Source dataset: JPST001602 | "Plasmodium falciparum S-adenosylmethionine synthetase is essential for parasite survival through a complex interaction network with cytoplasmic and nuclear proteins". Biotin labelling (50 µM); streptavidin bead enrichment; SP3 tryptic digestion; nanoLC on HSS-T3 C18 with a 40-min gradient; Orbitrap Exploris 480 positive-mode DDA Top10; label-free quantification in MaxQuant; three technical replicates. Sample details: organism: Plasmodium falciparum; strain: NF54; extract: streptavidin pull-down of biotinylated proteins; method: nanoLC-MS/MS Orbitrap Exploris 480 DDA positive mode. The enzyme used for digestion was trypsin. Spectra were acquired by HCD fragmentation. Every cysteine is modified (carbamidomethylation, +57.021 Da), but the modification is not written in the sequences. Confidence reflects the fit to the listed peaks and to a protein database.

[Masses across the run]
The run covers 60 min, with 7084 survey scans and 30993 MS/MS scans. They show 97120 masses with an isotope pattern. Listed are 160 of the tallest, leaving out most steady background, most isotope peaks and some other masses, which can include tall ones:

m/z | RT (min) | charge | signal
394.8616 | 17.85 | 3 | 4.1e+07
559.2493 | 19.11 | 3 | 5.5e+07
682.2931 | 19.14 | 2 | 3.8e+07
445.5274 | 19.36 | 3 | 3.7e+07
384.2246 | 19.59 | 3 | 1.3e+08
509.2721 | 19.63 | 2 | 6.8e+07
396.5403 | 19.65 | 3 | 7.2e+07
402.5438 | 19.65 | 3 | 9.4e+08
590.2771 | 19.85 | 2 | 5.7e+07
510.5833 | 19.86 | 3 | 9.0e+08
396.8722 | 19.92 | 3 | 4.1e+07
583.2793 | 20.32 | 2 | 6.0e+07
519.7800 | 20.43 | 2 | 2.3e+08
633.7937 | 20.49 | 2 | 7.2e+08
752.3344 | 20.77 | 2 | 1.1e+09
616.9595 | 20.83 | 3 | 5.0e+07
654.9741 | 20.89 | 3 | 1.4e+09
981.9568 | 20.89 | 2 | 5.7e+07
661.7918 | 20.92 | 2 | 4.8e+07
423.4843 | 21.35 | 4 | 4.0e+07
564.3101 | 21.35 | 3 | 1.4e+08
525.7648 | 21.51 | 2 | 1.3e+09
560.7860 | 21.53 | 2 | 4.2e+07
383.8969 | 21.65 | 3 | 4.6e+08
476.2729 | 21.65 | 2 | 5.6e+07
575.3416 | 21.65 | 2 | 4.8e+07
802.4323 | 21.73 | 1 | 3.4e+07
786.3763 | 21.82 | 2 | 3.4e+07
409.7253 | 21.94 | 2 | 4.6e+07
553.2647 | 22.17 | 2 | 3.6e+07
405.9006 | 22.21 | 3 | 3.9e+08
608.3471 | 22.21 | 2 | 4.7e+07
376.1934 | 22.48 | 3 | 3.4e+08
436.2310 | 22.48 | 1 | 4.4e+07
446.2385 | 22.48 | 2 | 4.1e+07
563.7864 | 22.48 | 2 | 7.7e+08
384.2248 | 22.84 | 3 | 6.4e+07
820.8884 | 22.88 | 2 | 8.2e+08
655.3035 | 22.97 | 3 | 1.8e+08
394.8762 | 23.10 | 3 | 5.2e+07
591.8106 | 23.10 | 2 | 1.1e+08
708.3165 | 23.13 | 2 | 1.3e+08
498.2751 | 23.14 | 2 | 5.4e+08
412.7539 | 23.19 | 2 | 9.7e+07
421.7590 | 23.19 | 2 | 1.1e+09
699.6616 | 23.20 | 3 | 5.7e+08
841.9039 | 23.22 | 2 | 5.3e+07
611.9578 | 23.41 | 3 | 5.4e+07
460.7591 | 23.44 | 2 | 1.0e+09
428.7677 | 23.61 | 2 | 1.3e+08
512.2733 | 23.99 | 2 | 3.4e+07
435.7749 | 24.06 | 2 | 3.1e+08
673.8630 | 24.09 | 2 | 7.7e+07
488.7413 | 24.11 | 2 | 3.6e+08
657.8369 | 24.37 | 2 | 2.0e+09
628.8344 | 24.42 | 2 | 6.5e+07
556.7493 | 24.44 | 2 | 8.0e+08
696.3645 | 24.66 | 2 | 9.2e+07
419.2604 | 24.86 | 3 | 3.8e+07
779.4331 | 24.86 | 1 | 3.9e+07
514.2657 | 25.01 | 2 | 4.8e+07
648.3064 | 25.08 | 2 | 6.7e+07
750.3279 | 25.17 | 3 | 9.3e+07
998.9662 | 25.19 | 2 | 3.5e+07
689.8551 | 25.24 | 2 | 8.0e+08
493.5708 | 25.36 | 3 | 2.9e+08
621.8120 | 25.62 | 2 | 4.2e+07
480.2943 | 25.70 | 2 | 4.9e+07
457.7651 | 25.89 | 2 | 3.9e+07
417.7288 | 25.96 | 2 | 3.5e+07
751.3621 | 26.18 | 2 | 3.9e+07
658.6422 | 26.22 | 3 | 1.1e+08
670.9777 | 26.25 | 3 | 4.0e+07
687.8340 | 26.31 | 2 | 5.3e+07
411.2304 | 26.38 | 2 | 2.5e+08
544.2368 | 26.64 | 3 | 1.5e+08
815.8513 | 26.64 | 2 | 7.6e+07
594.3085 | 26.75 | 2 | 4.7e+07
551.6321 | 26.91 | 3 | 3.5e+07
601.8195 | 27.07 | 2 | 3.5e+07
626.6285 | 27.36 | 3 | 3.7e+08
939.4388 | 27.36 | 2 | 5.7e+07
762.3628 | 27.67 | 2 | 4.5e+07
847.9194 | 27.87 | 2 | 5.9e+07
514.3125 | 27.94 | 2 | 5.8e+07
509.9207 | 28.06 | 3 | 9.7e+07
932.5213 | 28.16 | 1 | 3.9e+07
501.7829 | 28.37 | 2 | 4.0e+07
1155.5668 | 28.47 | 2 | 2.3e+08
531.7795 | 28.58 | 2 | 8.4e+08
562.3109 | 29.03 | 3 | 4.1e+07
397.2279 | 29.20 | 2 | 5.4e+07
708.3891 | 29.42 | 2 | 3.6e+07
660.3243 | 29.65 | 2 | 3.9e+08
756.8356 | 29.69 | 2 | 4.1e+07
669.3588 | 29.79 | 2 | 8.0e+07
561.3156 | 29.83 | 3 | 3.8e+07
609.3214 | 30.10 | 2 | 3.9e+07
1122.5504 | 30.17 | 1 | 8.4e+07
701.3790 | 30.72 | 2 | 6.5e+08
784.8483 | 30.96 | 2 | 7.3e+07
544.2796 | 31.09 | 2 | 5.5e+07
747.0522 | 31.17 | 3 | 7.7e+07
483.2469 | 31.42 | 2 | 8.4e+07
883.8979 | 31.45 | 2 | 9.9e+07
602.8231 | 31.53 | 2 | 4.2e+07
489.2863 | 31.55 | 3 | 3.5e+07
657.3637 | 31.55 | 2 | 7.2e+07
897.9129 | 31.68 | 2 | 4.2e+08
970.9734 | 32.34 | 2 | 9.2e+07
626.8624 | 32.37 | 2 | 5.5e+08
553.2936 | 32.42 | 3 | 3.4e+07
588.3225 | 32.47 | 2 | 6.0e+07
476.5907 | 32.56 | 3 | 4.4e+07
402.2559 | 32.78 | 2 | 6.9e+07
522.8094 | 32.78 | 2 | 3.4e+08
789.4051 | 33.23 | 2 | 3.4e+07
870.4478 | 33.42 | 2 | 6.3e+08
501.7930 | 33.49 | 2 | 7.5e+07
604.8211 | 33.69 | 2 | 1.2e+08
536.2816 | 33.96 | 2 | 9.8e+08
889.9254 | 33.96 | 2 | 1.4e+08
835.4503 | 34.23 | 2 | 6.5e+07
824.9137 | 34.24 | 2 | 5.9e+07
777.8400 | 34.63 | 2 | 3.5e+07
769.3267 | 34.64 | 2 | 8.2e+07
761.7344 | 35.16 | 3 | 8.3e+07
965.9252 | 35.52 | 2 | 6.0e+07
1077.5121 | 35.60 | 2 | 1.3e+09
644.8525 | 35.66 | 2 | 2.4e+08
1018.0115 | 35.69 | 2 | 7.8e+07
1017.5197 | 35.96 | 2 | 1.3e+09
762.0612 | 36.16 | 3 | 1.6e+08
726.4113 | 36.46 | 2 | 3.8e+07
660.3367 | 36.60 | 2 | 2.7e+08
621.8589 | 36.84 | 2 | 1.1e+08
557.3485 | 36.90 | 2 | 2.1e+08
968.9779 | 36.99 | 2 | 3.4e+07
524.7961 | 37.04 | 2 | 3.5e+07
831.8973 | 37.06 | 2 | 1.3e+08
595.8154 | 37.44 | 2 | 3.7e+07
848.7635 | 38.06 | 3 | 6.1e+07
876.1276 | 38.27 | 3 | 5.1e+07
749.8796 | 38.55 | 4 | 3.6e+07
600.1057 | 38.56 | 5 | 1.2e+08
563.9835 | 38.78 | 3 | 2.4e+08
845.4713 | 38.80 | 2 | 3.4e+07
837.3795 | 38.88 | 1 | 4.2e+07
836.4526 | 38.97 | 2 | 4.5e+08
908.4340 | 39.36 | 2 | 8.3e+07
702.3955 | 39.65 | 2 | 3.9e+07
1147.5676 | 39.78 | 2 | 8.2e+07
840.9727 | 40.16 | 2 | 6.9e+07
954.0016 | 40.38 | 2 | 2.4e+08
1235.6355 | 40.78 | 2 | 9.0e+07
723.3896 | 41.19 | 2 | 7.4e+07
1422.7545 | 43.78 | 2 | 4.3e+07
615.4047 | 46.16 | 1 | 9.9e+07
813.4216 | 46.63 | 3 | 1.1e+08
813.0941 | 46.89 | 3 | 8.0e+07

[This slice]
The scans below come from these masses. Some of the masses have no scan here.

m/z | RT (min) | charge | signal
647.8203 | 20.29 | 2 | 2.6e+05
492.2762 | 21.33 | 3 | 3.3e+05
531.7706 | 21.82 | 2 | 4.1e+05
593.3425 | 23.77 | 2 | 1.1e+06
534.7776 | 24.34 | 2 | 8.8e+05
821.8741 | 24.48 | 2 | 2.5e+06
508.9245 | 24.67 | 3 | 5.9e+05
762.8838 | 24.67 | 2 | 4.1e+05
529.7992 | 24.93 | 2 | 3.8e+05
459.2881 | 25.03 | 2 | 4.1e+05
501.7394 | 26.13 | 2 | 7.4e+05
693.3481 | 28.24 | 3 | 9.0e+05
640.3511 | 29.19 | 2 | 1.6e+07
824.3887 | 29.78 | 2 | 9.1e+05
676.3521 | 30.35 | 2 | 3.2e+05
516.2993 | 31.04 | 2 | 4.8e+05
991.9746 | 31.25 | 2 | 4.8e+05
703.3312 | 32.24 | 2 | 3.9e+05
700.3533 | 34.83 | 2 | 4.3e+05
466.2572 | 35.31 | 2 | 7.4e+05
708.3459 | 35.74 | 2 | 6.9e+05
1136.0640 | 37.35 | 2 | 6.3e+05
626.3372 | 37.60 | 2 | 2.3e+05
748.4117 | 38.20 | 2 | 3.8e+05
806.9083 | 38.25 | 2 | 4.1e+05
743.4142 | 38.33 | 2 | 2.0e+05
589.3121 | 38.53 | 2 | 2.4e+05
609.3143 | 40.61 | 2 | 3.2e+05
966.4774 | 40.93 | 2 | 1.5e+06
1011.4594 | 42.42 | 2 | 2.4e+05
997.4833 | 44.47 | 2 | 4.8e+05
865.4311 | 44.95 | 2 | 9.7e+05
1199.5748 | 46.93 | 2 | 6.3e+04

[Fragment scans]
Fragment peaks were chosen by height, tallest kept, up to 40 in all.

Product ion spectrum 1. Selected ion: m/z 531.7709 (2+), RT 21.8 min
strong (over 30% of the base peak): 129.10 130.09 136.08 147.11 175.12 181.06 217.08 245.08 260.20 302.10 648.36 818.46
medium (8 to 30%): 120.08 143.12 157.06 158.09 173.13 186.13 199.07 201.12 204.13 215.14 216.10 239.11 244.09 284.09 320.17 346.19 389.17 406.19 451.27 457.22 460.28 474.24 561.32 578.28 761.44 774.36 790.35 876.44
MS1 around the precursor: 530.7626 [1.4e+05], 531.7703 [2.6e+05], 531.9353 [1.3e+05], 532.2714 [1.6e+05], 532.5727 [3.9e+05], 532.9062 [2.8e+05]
Fragment annotation: 129.10: y1-H2O; 130.09: y1-NH3; 147.11: y1; 173.13: internal IS-CO; 201.12: internal IS; 217.08: a2; 245.08: b2; 260.20: y2; 284.09: b3-H2O; 302.10: b3; 389.17: internal STAE; 460.28: y4; 561.32: y5; 648.36: y6; 761.44: y7; 818.46: y8
Putative IDs: {"DEGISTAELK": "99%"}

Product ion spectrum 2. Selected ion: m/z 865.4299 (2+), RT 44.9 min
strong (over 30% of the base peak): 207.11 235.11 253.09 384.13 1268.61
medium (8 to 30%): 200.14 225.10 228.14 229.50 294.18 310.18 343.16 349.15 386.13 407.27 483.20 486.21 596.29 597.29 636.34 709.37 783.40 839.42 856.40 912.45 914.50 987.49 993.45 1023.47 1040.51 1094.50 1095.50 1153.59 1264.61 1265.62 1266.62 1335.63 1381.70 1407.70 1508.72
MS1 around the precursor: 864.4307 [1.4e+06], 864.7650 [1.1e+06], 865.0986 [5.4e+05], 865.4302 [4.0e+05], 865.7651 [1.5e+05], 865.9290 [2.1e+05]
Fragment annotation: 200.14: internal NL-CO; 207.11: a2; 228.14: internal NL; 235.11: b2; 294.18: y2; 343.16: internal NLD; 349.15: b3; 407.27: y3; 636.34: y5; 783.40: y6; 912.45: y7; 1023.47: y8-NH3; 1040.51: y8; 1153.59: y9; 1268.61: y10; 1381.70: y11
Putative IDs: {"SFNLDLQEFNDLFK": "99%"}

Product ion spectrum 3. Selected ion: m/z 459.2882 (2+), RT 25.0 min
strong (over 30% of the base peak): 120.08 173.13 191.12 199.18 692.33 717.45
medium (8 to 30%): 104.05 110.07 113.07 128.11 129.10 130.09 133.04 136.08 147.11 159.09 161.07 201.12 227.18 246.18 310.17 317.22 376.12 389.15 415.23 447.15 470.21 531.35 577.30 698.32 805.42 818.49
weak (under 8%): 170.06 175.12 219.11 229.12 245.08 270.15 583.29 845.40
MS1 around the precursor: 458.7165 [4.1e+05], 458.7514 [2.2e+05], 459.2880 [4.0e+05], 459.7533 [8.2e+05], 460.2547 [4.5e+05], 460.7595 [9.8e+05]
Fragment annotation: 129.10: y1-H2O; 130.09: y1-NH3; 147.11: y1; 173.13: a2; 201.12: b2; 270.15: b3-H2O; 317.22: y3; 531.35: y5; 717.45: y7; 818.49: y8
Putative IDs: {"VTSVTIGIK": "99%"}

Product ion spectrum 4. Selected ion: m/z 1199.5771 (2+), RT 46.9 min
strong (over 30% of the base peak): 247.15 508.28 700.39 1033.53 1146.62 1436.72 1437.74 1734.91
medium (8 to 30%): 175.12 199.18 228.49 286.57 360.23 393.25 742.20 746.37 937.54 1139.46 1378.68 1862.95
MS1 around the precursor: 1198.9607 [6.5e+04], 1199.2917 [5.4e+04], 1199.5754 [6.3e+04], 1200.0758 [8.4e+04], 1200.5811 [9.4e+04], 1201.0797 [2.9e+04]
Fragment annotation: 247.15: b2; 360.23: b3; 393.25: y3; 508.28: y4; 1033.53: y8; 1139.46: b9; 1146.62: y9
Putative IDs: {"VFIMDDCEEIIPEWLN(deam)FVK": "90%"}

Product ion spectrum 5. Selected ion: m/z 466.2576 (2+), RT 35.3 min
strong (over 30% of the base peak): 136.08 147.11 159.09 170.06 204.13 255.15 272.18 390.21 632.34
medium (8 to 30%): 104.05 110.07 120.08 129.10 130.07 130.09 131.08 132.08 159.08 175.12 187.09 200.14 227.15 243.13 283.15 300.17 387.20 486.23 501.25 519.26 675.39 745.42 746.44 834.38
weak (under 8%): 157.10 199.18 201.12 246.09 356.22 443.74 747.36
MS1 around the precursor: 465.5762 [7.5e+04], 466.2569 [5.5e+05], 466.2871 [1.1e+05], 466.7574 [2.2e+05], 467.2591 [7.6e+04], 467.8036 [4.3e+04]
Fragment annotation: 129.10: y1-H2O; 130.09: y1-NH3; 147.11: y1; 159.09: immonium W; 204.13: y2; 243.13: internal LE; 272.18: a2; 300.17: b2; 356.22: internal ILE; 390.21: y3; 486.23: internal LEWG; 501.25: y4-H2O; 519.26: y4; 632.34: y5; 745.42: y6
Putative IDs: {"WILEWGK": "98%"}

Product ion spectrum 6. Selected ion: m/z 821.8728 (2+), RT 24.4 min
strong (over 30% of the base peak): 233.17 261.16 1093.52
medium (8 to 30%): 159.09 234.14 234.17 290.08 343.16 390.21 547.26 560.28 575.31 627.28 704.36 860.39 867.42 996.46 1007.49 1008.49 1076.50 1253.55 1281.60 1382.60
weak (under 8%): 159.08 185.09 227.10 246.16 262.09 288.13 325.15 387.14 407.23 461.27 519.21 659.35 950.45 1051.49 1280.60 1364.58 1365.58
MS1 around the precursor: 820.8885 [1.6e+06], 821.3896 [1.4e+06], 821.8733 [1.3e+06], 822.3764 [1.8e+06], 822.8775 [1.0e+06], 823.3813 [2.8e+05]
Fragment annotation: 227.10: internal PE; 233.17: a2; 234.14: y2; 261.16: b2; 262.09: internal EC-CO; 290.08: internal EC; 387.14: internal ECP; 390.21: b3; 461.27: y4; 519.21: internal PEYE; 547.26: y9++; 575.31: y5; 627.28: y10++; 704.36: y6; 867.42: y7; 996.46: y8; 1076.50: y9-NH3; 1093.52: y9; 1253.55: y10; 1364.58: y11-H2O; 1365.58: y11-H2O isotope; 1382.60: y11
Putative IDs: {"FIECPEYENNLSK": "90%"}

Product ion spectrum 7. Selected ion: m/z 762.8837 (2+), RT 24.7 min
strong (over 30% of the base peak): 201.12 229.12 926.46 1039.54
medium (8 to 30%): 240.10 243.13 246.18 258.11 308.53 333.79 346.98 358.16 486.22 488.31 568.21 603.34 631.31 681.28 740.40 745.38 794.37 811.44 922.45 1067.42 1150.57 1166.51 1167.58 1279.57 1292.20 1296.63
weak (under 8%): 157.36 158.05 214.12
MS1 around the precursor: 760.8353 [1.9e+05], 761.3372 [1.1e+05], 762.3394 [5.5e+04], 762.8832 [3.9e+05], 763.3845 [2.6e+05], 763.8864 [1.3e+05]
Fragment annotation: 201.12: a2; 229.12: b2; 240.10: internal EQ-H2O; 243.13: internal LE; 246.18: y2; 258.11: internal EQ; 358.16: b3; 486.22: b4; 488.31: y4; 603.34: y5; 740.40: y6; 811.44: y7; 926.46: y8; 1039.54: y9; 1150.57: y10-NH3; 1166.51: b10; 1167.58: y10; 1279.57: b11; 1296.63: y11
Putative IDs: {"DLEQIDAHDEIVK": "99%"}

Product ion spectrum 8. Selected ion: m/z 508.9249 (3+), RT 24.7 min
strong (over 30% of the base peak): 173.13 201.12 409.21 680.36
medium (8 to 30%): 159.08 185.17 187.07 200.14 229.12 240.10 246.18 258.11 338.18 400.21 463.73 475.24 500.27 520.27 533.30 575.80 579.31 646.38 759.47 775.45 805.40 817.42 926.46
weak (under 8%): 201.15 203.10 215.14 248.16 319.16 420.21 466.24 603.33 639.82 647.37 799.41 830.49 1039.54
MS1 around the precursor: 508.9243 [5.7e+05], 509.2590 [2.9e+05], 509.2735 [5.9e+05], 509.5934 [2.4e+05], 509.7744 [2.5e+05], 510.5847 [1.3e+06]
Same neutral mass as scan 7, in a different charge state and at about the same time. Shared peaks include scan 7's b2, y2, y5, y8 and y9.
Fragment annotation: 201.12: a2; 229.12: b2; 246.18: y2; 463.73: y8++; 520.27: y9++; 603.33: y5; 639.82: y11-H2O++; 926.46: y8; 1039.54: y9
Putative IDs: {"DLEQIDAHDEIVK": "90%"}

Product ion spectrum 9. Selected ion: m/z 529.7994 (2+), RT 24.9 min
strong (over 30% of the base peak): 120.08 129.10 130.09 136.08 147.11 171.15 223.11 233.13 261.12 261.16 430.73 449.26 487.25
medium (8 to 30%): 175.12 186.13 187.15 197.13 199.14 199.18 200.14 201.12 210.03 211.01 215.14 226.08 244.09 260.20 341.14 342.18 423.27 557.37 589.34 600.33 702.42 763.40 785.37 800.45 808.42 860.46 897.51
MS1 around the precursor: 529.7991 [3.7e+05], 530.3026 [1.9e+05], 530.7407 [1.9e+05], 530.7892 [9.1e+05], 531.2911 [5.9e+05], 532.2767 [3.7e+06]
Fragment annotation: 129.10: y1-H2O; 130.09: y1-NH3; 136.08: immonium Y; 147.11: y1; 171.15: a2; 197.13: internal VP; 199.14: b2; 226.08: internal EN-H2O; 233.13: internal PY-CO; 244.09: internal EN; 261.12: internal PY; 261.16: y2; 341.14: internal PEN; 430.73: y7++; 487.25: y4; 600.33: y5; 763.40: y6; 860.46: y7
Putative IDs: {"VVPYLPENK": "99%"}

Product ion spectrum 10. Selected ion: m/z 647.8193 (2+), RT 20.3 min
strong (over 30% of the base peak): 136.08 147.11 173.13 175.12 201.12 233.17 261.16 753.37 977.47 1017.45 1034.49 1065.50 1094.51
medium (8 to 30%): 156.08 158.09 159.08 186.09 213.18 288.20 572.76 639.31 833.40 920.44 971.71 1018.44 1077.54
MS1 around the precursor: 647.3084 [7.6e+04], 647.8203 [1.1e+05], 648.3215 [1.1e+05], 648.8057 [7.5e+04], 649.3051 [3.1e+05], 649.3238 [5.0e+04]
Fragment annotation: 147.11: y1; 233.17: a2; 261.16: b2; 639.31: precursor-NH3++; 833.40: y7; 920.44: y8; 1017.45: b9-NH3; 1034.49: b9
Putative IDs: {"FLNSSQEDLNK": "90%"}

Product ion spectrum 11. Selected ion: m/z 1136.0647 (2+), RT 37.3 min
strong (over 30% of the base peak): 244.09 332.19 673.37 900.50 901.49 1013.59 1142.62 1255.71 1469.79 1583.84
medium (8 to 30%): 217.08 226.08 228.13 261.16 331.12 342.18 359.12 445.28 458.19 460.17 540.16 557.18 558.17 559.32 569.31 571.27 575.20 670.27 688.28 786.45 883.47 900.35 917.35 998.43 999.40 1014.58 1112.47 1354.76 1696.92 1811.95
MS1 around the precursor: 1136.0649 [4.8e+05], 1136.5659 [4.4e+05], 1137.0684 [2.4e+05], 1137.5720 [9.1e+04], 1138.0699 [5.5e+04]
Fragment annotation: 217.08: b2; 226.08: internal EN-H2O; 228.13: internal LN; 244.09: internal EN; 261.16: y2; 331.12: b3; 332.19: y3; 342.18: internal NIN; 359.12: internal NED; 445.28: y4; 458.19: internal DLND; 460.17: b4; 557.18: b5-H2O; 558.17: b5-NH3; 559.32: y5; 575.20: b5; 670.27: b6-H2O; 673.37: y6; 688.28: b6; 786.45: y7; 883.47: y8-NH3; 900.50: y8; 917.35: b8; 998.43: b9-H2O; 999.40: b9-NH3; 1013.59: y9; 1112.47: b10-NH3; 1142.62: y10; 1255.71: y11; 1354.76: y12; 1469.79: y13; 1583.84: y14; 1696.92: y15; 1811.95: y16
Putative IDs: {"SENEDLNDVIEININNIANK": "99%"}

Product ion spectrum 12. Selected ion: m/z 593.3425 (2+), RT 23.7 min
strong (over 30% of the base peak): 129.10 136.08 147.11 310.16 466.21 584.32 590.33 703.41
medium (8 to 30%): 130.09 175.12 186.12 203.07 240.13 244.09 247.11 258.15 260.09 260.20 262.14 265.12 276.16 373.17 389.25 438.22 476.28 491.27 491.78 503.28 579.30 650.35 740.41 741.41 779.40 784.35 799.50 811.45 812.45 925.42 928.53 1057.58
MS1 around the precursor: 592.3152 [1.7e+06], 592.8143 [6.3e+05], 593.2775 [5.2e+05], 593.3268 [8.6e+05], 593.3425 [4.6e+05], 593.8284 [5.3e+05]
Fragment annotation: 129.10: y1-H2O; 130.09: y1-NH3; 147.11: y1; 240.13: b2-H2O; 258.15: b2; 476.28: y4; 799.50: y7; 928.53: y8; 1057.58: y9
Putative IDs: {"KEEPILSIEK": "99%"}

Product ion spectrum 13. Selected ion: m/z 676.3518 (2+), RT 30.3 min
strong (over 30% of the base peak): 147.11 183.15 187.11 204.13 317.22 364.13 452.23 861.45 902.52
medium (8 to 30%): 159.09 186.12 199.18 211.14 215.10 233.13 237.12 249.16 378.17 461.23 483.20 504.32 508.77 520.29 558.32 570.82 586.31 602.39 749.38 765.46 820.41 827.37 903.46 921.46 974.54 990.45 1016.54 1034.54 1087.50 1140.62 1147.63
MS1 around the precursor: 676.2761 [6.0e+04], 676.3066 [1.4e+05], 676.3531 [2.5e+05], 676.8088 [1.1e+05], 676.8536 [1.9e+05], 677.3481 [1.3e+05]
Fragment annotation: 147.11: y1; 187.11: a2; 215.10: b2; 378.17: b3; 504.32: y4; 861.45: y7; 974.54: y8
Putative IDs: {"DVYINNEPFIK": "99%"}

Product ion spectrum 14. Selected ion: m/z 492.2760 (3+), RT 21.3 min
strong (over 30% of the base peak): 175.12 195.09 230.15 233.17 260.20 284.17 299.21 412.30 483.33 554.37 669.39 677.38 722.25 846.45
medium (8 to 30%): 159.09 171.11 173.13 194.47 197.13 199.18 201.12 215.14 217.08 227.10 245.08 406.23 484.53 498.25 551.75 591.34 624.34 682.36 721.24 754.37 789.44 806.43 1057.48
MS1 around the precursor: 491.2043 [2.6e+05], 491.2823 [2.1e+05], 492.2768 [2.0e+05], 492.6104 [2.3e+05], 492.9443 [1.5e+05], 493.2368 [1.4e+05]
Fragment annotation: 233.17: b5-H2O++; 260.20: y2; 299.21: b3; 412.30: b4; 483.33: b5; 554.37: b6; 669.39: b7; 677.38: y6; 806.43: y7
Putative IDs: {"KGILAADESTQTIK": "99%"}

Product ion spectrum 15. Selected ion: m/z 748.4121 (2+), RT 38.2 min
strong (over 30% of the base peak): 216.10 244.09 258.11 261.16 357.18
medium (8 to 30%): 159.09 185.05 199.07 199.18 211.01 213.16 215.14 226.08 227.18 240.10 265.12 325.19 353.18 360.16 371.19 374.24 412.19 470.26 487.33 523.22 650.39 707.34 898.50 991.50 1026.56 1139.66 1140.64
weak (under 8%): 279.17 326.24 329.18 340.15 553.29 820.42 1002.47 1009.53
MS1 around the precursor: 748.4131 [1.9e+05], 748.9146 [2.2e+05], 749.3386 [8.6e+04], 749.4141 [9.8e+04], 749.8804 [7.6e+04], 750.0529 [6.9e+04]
Fragment annotation: 199.18: internal IL-CO; 216.10: a2; 226.08: b2-H2O; 227.18: internal IL; 244.09: b2; 261.16: y2; 329.18: a3; 340.15: b3-NH3; 357.18: b3; 374.24: y3; 412.19: internal TFY; 470.26: b4; 487.33: y4; 650.39: y5; 898.50: y7; 1009.53: y8-NH3; 1026.56: y8
Putative IDs: {"NEILQTFYLINK": "99%"}

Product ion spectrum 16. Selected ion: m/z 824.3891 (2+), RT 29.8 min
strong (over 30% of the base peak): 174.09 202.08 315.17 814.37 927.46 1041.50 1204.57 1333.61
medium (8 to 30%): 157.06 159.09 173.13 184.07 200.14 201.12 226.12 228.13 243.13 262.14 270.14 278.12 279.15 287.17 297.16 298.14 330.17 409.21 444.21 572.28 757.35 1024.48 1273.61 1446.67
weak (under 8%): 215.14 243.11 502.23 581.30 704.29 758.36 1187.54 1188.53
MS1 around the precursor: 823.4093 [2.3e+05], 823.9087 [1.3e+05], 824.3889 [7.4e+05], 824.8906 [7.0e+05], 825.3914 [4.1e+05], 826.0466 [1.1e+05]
Fragment annotation: 173.13: internal SL-CO; 174.09: a2; 184.07: b2-H2O; 200.14: internal NI-CO; 201.12: internal SL; 202.08: b2; 215.14: internal LE-CO; 228.13: internal NI; 243.11: internal GGQ; 243.13: internal LE; 262.14: y2; 278.12: internal YN; 287.17: a3; 297.16: b3-H2O; 298.14: b3-NH3; 315.17: b3; 330.17: internal SLE; 409.21: y3; 444.21: b4; 572.28: y4; 704.29: b6-NH3; 757.35: y6; 758.36: y13-H2O++; 814.37: y7; 927.46: y8; 1024.48: y9-NH3; 1041.50: y9; 1187.54: y10-NH3; 1204.57: y10; 1333.61: y11; 1446.67: y12
Putative IDs: {"NSLEYNIGGQYFDK": "99%"}

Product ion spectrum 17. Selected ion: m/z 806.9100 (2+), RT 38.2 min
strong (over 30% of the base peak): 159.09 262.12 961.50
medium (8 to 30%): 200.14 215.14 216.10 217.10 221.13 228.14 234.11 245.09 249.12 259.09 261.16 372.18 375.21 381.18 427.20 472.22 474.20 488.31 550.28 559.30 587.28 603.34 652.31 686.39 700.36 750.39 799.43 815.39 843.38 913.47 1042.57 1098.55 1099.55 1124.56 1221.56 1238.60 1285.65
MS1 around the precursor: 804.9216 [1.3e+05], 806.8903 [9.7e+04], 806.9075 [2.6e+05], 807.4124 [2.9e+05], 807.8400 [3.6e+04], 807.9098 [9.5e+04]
Fragment annotation: 245.09: b2-NH3; 262.12: b2; 472.22: b4-NH3; 474.20: internal PNFD; 488.31: y4; 587.28: internal PNFDI; 603.34: y5; 652.31: b5; 961.50: y8; 1124.56: y9; 1221.56: b10-NH3; 1238.60: b10
Putative IDs: {"FNLNYPNFDIIDK": "99%"}

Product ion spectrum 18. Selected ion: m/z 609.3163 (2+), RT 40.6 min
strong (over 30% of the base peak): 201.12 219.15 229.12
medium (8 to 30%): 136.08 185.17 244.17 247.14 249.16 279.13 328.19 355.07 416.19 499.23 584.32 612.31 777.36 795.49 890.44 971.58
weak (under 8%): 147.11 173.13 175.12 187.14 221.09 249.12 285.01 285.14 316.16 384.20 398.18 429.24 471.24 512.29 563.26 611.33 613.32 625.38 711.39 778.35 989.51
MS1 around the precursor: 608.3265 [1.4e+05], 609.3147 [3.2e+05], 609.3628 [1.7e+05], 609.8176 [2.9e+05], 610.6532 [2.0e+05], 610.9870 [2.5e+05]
Fragment annotation: 136.08: immonium Y; 201.12: a2; 219.15: internal VF-CO; 229.12: b2; 247.14: internal VF; 279.13: y2; 285.14: internal FH; 328.19: b3; 384.20: internal VFH; 398.18: y3-H2O; 416.19: y3; 499.23: internal DVFH; 563.26: y4; 777.36: y6; 890.44: y7; 989.51: y8
Putative IDs: {"DIVLDVFHPY": "99%"}

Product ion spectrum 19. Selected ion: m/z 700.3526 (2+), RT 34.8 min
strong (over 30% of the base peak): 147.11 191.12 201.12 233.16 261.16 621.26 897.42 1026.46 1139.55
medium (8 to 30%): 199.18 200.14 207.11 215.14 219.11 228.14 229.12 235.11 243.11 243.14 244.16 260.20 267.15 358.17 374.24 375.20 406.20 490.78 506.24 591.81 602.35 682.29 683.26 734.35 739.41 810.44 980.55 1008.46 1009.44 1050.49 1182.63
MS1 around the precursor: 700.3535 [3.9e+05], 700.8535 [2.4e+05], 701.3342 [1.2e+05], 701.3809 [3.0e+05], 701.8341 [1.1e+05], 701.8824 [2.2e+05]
Fragment annotation: 147.11: y1; 201.12: internal ID-CO; 215.14: internal IE-CO; 229.12: internal ID; 233.16: a2; 243.14: internal IE; 261.16: b2; 358.17: y3-NH3; 374.24: b3; 375.20: y3; 406.20: internal IEY; 506.24: y4; 621.26: y5; 734.35: y6; 897.42: y7; 1008.46: y8-H2O; 1009.44: y8-NH3; 1026.46: y8; 1139.55: b9
Putative IDs: {"LFIEYIDMNNK": "99%"}

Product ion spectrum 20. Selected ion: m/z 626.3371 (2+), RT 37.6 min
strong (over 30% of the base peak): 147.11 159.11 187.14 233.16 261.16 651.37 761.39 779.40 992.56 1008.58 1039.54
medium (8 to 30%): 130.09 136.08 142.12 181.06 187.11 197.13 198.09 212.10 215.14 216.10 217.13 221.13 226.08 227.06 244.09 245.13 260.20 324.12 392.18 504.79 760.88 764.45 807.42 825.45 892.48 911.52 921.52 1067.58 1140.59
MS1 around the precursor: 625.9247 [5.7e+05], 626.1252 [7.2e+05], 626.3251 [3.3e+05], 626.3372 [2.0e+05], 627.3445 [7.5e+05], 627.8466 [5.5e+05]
Fragment annotation: 130.09: y1-NH3; 136.08: immonium Y; 147.11: y1; 216.10: a2; 226.08: b2-H2O; 227.06: b2-NH3; 244.09: b2; 260.20: y2; 324.12: b3-NH3; 392.18: internal LYD; 504.79: y8++; 651.37: y5; 764.45: y6; 911.52: y7; 1008.58: y8
Putative IDs: {"QDPFLYDIIK": "99%"}

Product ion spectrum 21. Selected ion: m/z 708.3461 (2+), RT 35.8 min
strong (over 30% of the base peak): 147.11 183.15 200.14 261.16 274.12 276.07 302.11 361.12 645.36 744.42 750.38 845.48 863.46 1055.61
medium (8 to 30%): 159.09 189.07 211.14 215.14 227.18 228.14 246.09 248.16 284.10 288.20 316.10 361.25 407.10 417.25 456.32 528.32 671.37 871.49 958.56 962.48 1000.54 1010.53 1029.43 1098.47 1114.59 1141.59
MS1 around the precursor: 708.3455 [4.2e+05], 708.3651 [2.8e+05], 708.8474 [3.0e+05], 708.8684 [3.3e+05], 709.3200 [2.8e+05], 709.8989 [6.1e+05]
Fragment annotation: 147.11: y1; 159.09: immonium W; 248.16: y2; 274.12: a2; 284.10: b2-H2O; 302.11: b2; 361.25: y3; 671.37: y5; 871.49: y7; 1000.54: y8; 1114.59: y9
Putative IDs: {"DWNESIYFITK": "99%"}
Probably co-isolated: DCMFLFNVENK (2+), giving 261.16: y2; 276.07: b2; 407.10: b3; 750.38: y6; 863.46: y7; 1010.53: y8

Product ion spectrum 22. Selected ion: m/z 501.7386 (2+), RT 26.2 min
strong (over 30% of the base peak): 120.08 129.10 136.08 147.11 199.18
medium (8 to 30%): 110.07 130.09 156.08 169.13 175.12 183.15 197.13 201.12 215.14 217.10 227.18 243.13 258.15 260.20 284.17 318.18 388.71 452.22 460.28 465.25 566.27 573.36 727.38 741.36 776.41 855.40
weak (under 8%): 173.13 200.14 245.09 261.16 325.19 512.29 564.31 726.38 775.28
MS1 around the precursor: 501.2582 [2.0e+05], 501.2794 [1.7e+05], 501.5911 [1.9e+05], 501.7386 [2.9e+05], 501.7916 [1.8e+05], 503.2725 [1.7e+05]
Fragment annotation: 120.08: immonium F; 129.10: y1-H2O; 130.09: y1-NH3; 147.11: y1; 245.09: b2-NH3; 261.16: y2; 318.18: y3; 465.25: y4; 741.36: y6; 855.40: y7
Putative IDs: {"FNEFFGNK": "99%"}

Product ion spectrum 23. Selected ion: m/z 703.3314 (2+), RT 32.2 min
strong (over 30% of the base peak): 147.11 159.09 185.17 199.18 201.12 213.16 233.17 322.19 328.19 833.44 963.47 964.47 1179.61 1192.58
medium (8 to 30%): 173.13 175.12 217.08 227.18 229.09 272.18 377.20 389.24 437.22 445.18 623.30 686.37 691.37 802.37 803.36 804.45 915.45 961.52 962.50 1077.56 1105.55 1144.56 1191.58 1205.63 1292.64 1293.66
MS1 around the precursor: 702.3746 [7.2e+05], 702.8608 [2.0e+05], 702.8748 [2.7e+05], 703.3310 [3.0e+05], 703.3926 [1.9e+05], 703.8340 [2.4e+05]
Fragment annotation: 159.09: immonium W; 175.12: y1; 217.08: b2; 322.19: y2; 437.22: y3; 623.30: y4; 833.44: y6
Putative IDs: {"DTNNQPLWDFR": "99%"}

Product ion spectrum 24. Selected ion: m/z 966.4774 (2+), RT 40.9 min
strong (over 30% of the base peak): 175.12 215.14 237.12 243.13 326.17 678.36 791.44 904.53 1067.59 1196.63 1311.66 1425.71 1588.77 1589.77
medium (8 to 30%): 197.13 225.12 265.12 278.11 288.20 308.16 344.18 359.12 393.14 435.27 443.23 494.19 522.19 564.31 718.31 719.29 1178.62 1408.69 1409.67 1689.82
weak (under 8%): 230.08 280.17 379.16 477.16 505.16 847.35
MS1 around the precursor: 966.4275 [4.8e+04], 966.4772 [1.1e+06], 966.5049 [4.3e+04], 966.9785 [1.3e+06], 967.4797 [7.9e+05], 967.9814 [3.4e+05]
Fragment annotation: 175.12: y1; 215.14: a2; 225.12: b2-H2O; 230.08: internal ND; 237.12: internal TY-CO; 243.13: b2; 265.12: internal TY; 278.11: internal YN; 288.20: y2; 326.17: b3-H2O; 344.18: b3; 359.12: internal NDE; 379.16: internal TYN; 393.14: internal YND; 435.27: y3; 494.19: internal TYND; 522.19: internal YNDE; 564.31: y4; 678.36: y5; 718.31: b6-H2O; 719.29: b6-NH3; 791.44: y6; 847.35: b7-H2O; 904.53: y7; 1067.59: y8; 1178.62: y9-H2O; 1196.63: y9; 1311.66: y10; 1408.69: y11-NH3; 1425.71: y11; 1588.77: y12; 1589.77: y12 isotope; 1689.82: y13
Putative IDs: {"ELTYNDEYIINEFIR": "99%"}

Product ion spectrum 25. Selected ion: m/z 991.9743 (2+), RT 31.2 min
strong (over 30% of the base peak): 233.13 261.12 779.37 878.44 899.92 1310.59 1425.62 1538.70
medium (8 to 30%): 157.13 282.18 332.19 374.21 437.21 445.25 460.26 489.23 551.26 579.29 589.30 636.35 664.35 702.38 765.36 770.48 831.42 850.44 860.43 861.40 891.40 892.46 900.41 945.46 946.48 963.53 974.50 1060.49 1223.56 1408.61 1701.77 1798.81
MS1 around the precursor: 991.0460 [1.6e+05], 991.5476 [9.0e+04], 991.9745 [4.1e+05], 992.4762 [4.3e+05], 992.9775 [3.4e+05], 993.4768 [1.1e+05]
Fragment annotation: 157.13: a2; 233.13: internal PY-CO; 261.12: internal PY; 282.18: b3; 332.19: y3; 374.21: internal LPY; 445.25: b4; 460.26: y4; 489.23: internal PYID; 589.30: y5; 702.38: y6; 831.42: y7; 891.40: y15-NH3++; 899.92: y15++; 945.46: y8; 1060.49: y9; 1223.56: y10; 1310.59: y11; 1408.61: y12-NH3; 1425.62: y12; 1538.70: y13; 1701.77: y14; 1798.81: y15
Putative IDs: {"ALPYIDSYDNELEQNAK": "99%"}

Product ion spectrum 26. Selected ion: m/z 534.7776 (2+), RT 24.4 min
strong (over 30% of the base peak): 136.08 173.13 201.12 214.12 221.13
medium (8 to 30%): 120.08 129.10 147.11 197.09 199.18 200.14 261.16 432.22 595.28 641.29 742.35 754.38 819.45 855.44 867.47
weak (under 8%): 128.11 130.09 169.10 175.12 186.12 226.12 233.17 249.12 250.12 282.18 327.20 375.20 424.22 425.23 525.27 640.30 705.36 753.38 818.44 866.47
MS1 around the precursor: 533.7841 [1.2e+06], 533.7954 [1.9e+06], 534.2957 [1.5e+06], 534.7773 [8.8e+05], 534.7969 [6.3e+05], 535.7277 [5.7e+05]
Fragment annotation: 120.08: immonium F; 129.10: y1-H2O; 130.09: y1-NH3; 136.08: immonium Y; 147.11: y1; 186.12: a2; 197.09: b2-NH3; 214.12: b2; 261.16: y2; 327.20: b3; 375.20: y3; 432.22: y4; 595.28: y5; 742.35: y6; 855.44: y7
Putative IDs: {"VNIFYGNNK": "99%"}
Probably co-isolated: TVLLDTYNK (2+), giving 201.12: b2; 424.22: y3; 525.27: y4; 640.30: y5; 753.38: y6; 866.47: y7

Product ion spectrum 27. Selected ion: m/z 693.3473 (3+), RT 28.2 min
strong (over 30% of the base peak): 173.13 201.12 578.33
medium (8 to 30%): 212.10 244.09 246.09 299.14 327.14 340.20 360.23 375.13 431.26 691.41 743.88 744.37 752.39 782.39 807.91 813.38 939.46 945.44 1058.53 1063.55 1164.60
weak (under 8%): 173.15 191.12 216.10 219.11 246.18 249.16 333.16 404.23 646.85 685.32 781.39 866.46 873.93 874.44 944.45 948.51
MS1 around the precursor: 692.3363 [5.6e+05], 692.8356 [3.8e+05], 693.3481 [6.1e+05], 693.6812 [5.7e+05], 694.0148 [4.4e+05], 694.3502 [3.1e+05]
Fragment annotation: 173.13: a2; 191.12: internal FA-CO; 201.12: b2; 212.10: internal PN; 216.10: internal NE-CO; 219.11: internal FA; 244.09: internal NE; 246.09: internal MN; 246.18: y2; 340.20: internal PNK; 360.23: y3; 375.13: internal MNE; 431.26: y4; 578.33: y5; 646.85: y11++; 685.32: internal PNKTDE; 691.41: y6; 743.88: y13-NH3++; 752.39: y13++; 807.91: y14-H2O++; 873.93: y15++; 939.46: y16++; 948.51: y8; 1063.55: y9; 1164.60: y10
Putative IDs: {"SLMNEPNKTDEQIFANVK": "99%"}

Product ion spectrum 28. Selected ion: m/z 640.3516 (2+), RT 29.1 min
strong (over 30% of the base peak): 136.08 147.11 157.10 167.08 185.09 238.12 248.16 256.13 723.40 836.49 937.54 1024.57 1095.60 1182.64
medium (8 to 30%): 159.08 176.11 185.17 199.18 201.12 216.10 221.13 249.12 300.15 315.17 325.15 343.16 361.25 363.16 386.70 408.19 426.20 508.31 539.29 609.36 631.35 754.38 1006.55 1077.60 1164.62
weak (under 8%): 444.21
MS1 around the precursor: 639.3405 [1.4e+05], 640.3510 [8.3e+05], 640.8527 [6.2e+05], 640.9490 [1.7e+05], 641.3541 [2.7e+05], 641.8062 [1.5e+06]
Fragment annotation: 147.11: y1; 157.10: a2; 159.08: internal SA; 167.08: b2-H2O; 185.09: b2; 216.10: internal NT; 221.13: internal TF-CO; 238.12: b3-H2O; 248.16: y2; 249.12: internal TF; 256.13: b3; 315.17: a4; 325.15: b4-H2O; 343.16: b4; 361.25: y3; 363.16: internal NTF; 426.20: b5-H2O; 444.21: b5; 508.31: y4; 539.29: b6-H2O; 609.36: y5; 631.35: precursor-H2O++; 723.40: y6; 754.38: b8-H2O; 836.49: y7; 937.54: y8; 1024.57: y9; 1077.60: y10-H2O; 1095.60: y10; 1164.62: y11-H2O; 1182.64: y11
Putative IDs: {"PSASTINTFLTK": "99%"}

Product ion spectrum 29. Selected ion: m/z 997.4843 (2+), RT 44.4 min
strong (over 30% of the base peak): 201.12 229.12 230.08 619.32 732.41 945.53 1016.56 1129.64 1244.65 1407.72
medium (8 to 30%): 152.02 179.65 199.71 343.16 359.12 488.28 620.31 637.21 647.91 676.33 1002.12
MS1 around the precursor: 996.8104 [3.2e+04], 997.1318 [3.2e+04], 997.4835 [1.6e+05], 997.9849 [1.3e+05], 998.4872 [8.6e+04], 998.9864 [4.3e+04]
Fragment annotation: 201.12: a2; 229.12: b2; 230.08: internal ND; 343.16: b3; 488.28: y4; 619.32: y5; 732.41: y6; 945.53: y8; 1016.56: y9; 1129.64: y10; 1244.65: y11; 1407.72: y12
Putative IDs: {"DINDEYDLANVIMNNLK": "99%"}

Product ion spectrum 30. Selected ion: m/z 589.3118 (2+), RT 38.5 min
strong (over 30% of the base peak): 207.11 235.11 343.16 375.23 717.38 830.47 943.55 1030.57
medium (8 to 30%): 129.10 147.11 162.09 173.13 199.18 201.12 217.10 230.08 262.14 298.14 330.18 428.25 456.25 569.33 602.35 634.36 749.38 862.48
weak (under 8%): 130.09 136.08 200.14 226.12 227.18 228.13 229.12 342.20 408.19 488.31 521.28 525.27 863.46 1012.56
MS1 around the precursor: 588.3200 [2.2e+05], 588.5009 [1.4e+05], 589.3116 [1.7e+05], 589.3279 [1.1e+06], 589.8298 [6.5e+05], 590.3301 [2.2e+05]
Fragment annotation: 129.10: y1-H2O; 130.09: y1-NH3; 147.11: y1; 298.14: b3-H2O; 408.19: y3; 521.28: y4; 634.36: y5; 749.38: y6; 862.48: y7
Putative IDs: {"DSIIDILTCK": "90%"}

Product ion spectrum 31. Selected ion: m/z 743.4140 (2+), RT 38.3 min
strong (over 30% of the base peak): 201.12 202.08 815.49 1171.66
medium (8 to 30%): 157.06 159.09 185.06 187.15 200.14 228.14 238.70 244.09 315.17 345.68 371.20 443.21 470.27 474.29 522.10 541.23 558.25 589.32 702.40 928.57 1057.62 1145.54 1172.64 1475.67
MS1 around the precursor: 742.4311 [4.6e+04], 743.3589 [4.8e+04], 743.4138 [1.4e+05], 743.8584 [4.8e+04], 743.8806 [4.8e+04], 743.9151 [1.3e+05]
Fragment annotation: 185.06: b2-NH3; 200.14: internal NI-CO; 202.08: b2; 228.14: internal NI; 244.09: internal NE; 315.17: b3; 443.21: internal IDDV; 474.29: y4; 541.23: b5-NH3; 558.25: b5; 589.32: y5; 702.40: y6; 815.49: y7; 928.57: y8; 1057.62: y9; 1171.66: y10
Putative IDs: {"SNINEIIIDDVIK": "99%"}

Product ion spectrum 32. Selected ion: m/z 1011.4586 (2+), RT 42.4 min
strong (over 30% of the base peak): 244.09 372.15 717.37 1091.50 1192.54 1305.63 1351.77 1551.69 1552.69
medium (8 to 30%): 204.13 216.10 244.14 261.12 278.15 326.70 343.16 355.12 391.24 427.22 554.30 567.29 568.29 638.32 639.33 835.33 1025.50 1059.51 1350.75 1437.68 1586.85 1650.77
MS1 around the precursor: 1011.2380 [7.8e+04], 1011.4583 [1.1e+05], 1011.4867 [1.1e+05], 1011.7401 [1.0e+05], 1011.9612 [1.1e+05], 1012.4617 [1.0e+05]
Fragment annotation: 216.10: a2; 244.09: b2; 278.15: y2; 343.16: internal QVD; 355.12: b3-NH3; 372.15: b3; 391.24: y3; 554.30: y4; 717.37: y5; 1091.50: y8; 1192.54: y9; 1305.63: y10; 1551.69: y12; 1552.69: y12 isotope; 1650.77: y13
Putative IDs: {"NEQVDMLTNMEYYLMK": "99%"}

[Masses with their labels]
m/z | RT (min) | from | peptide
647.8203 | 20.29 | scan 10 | FLNSSQEDLNK
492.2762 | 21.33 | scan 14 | KGILAADESTQTIK
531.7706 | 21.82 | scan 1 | DEGISTAELK
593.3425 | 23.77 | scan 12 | KEEPILSIEK
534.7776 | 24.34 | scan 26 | VNIFYGNNK
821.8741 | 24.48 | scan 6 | FIECPEYENNLSK
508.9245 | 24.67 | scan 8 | DLEQIDAHDEIVK
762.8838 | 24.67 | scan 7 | DLEQIDAHDEIVK
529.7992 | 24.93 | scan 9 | VVPYLPENK
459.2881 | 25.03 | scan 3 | VTSVTIGIK
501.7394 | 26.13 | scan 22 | FNEFFGNK
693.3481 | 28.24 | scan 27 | SLMNEPNKTDEQIFANVK
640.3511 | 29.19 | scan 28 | PSASTINTFLTK
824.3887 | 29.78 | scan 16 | NSLEYNIGGQYFDK
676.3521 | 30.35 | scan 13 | DVYINNEPFIK
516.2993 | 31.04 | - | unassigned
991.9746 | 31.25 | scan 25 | ALPYIDSYDNELEQNAK
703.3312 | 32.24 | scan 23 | DTNNQPLWDFR
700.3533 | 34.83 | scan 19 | LFIEYIDMNNK
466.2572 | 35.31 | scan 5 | WILEWGK
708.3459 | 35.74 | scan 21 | DWNESIYFITK
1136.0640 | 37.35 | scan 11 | SENEDLNDVIEININNIANK
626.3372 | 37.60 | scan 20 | QDPFLYDIIK
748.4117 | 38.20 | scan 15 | NEILQTFYLINK
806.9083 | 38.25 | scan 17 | FNLNYPNFDIIDK
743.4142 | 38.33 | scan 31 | SNINEIIIDDVIK
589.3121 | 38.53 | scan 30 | DSIIDILTCK
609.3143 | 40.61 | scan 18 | DIVLDVFHPY
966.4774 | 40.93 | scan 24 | ELTYNDEYIINEFIR
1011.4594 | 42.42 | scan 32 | NEQVDMLTNMEYYLMK
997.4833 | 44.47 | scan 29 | DINDEYDLANVIMNNLK
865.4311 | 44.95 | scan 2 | SFNLDLQEFNDLFK
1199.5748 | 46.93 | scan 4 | VFIMDDCEEIIPEWLN(deam)FVK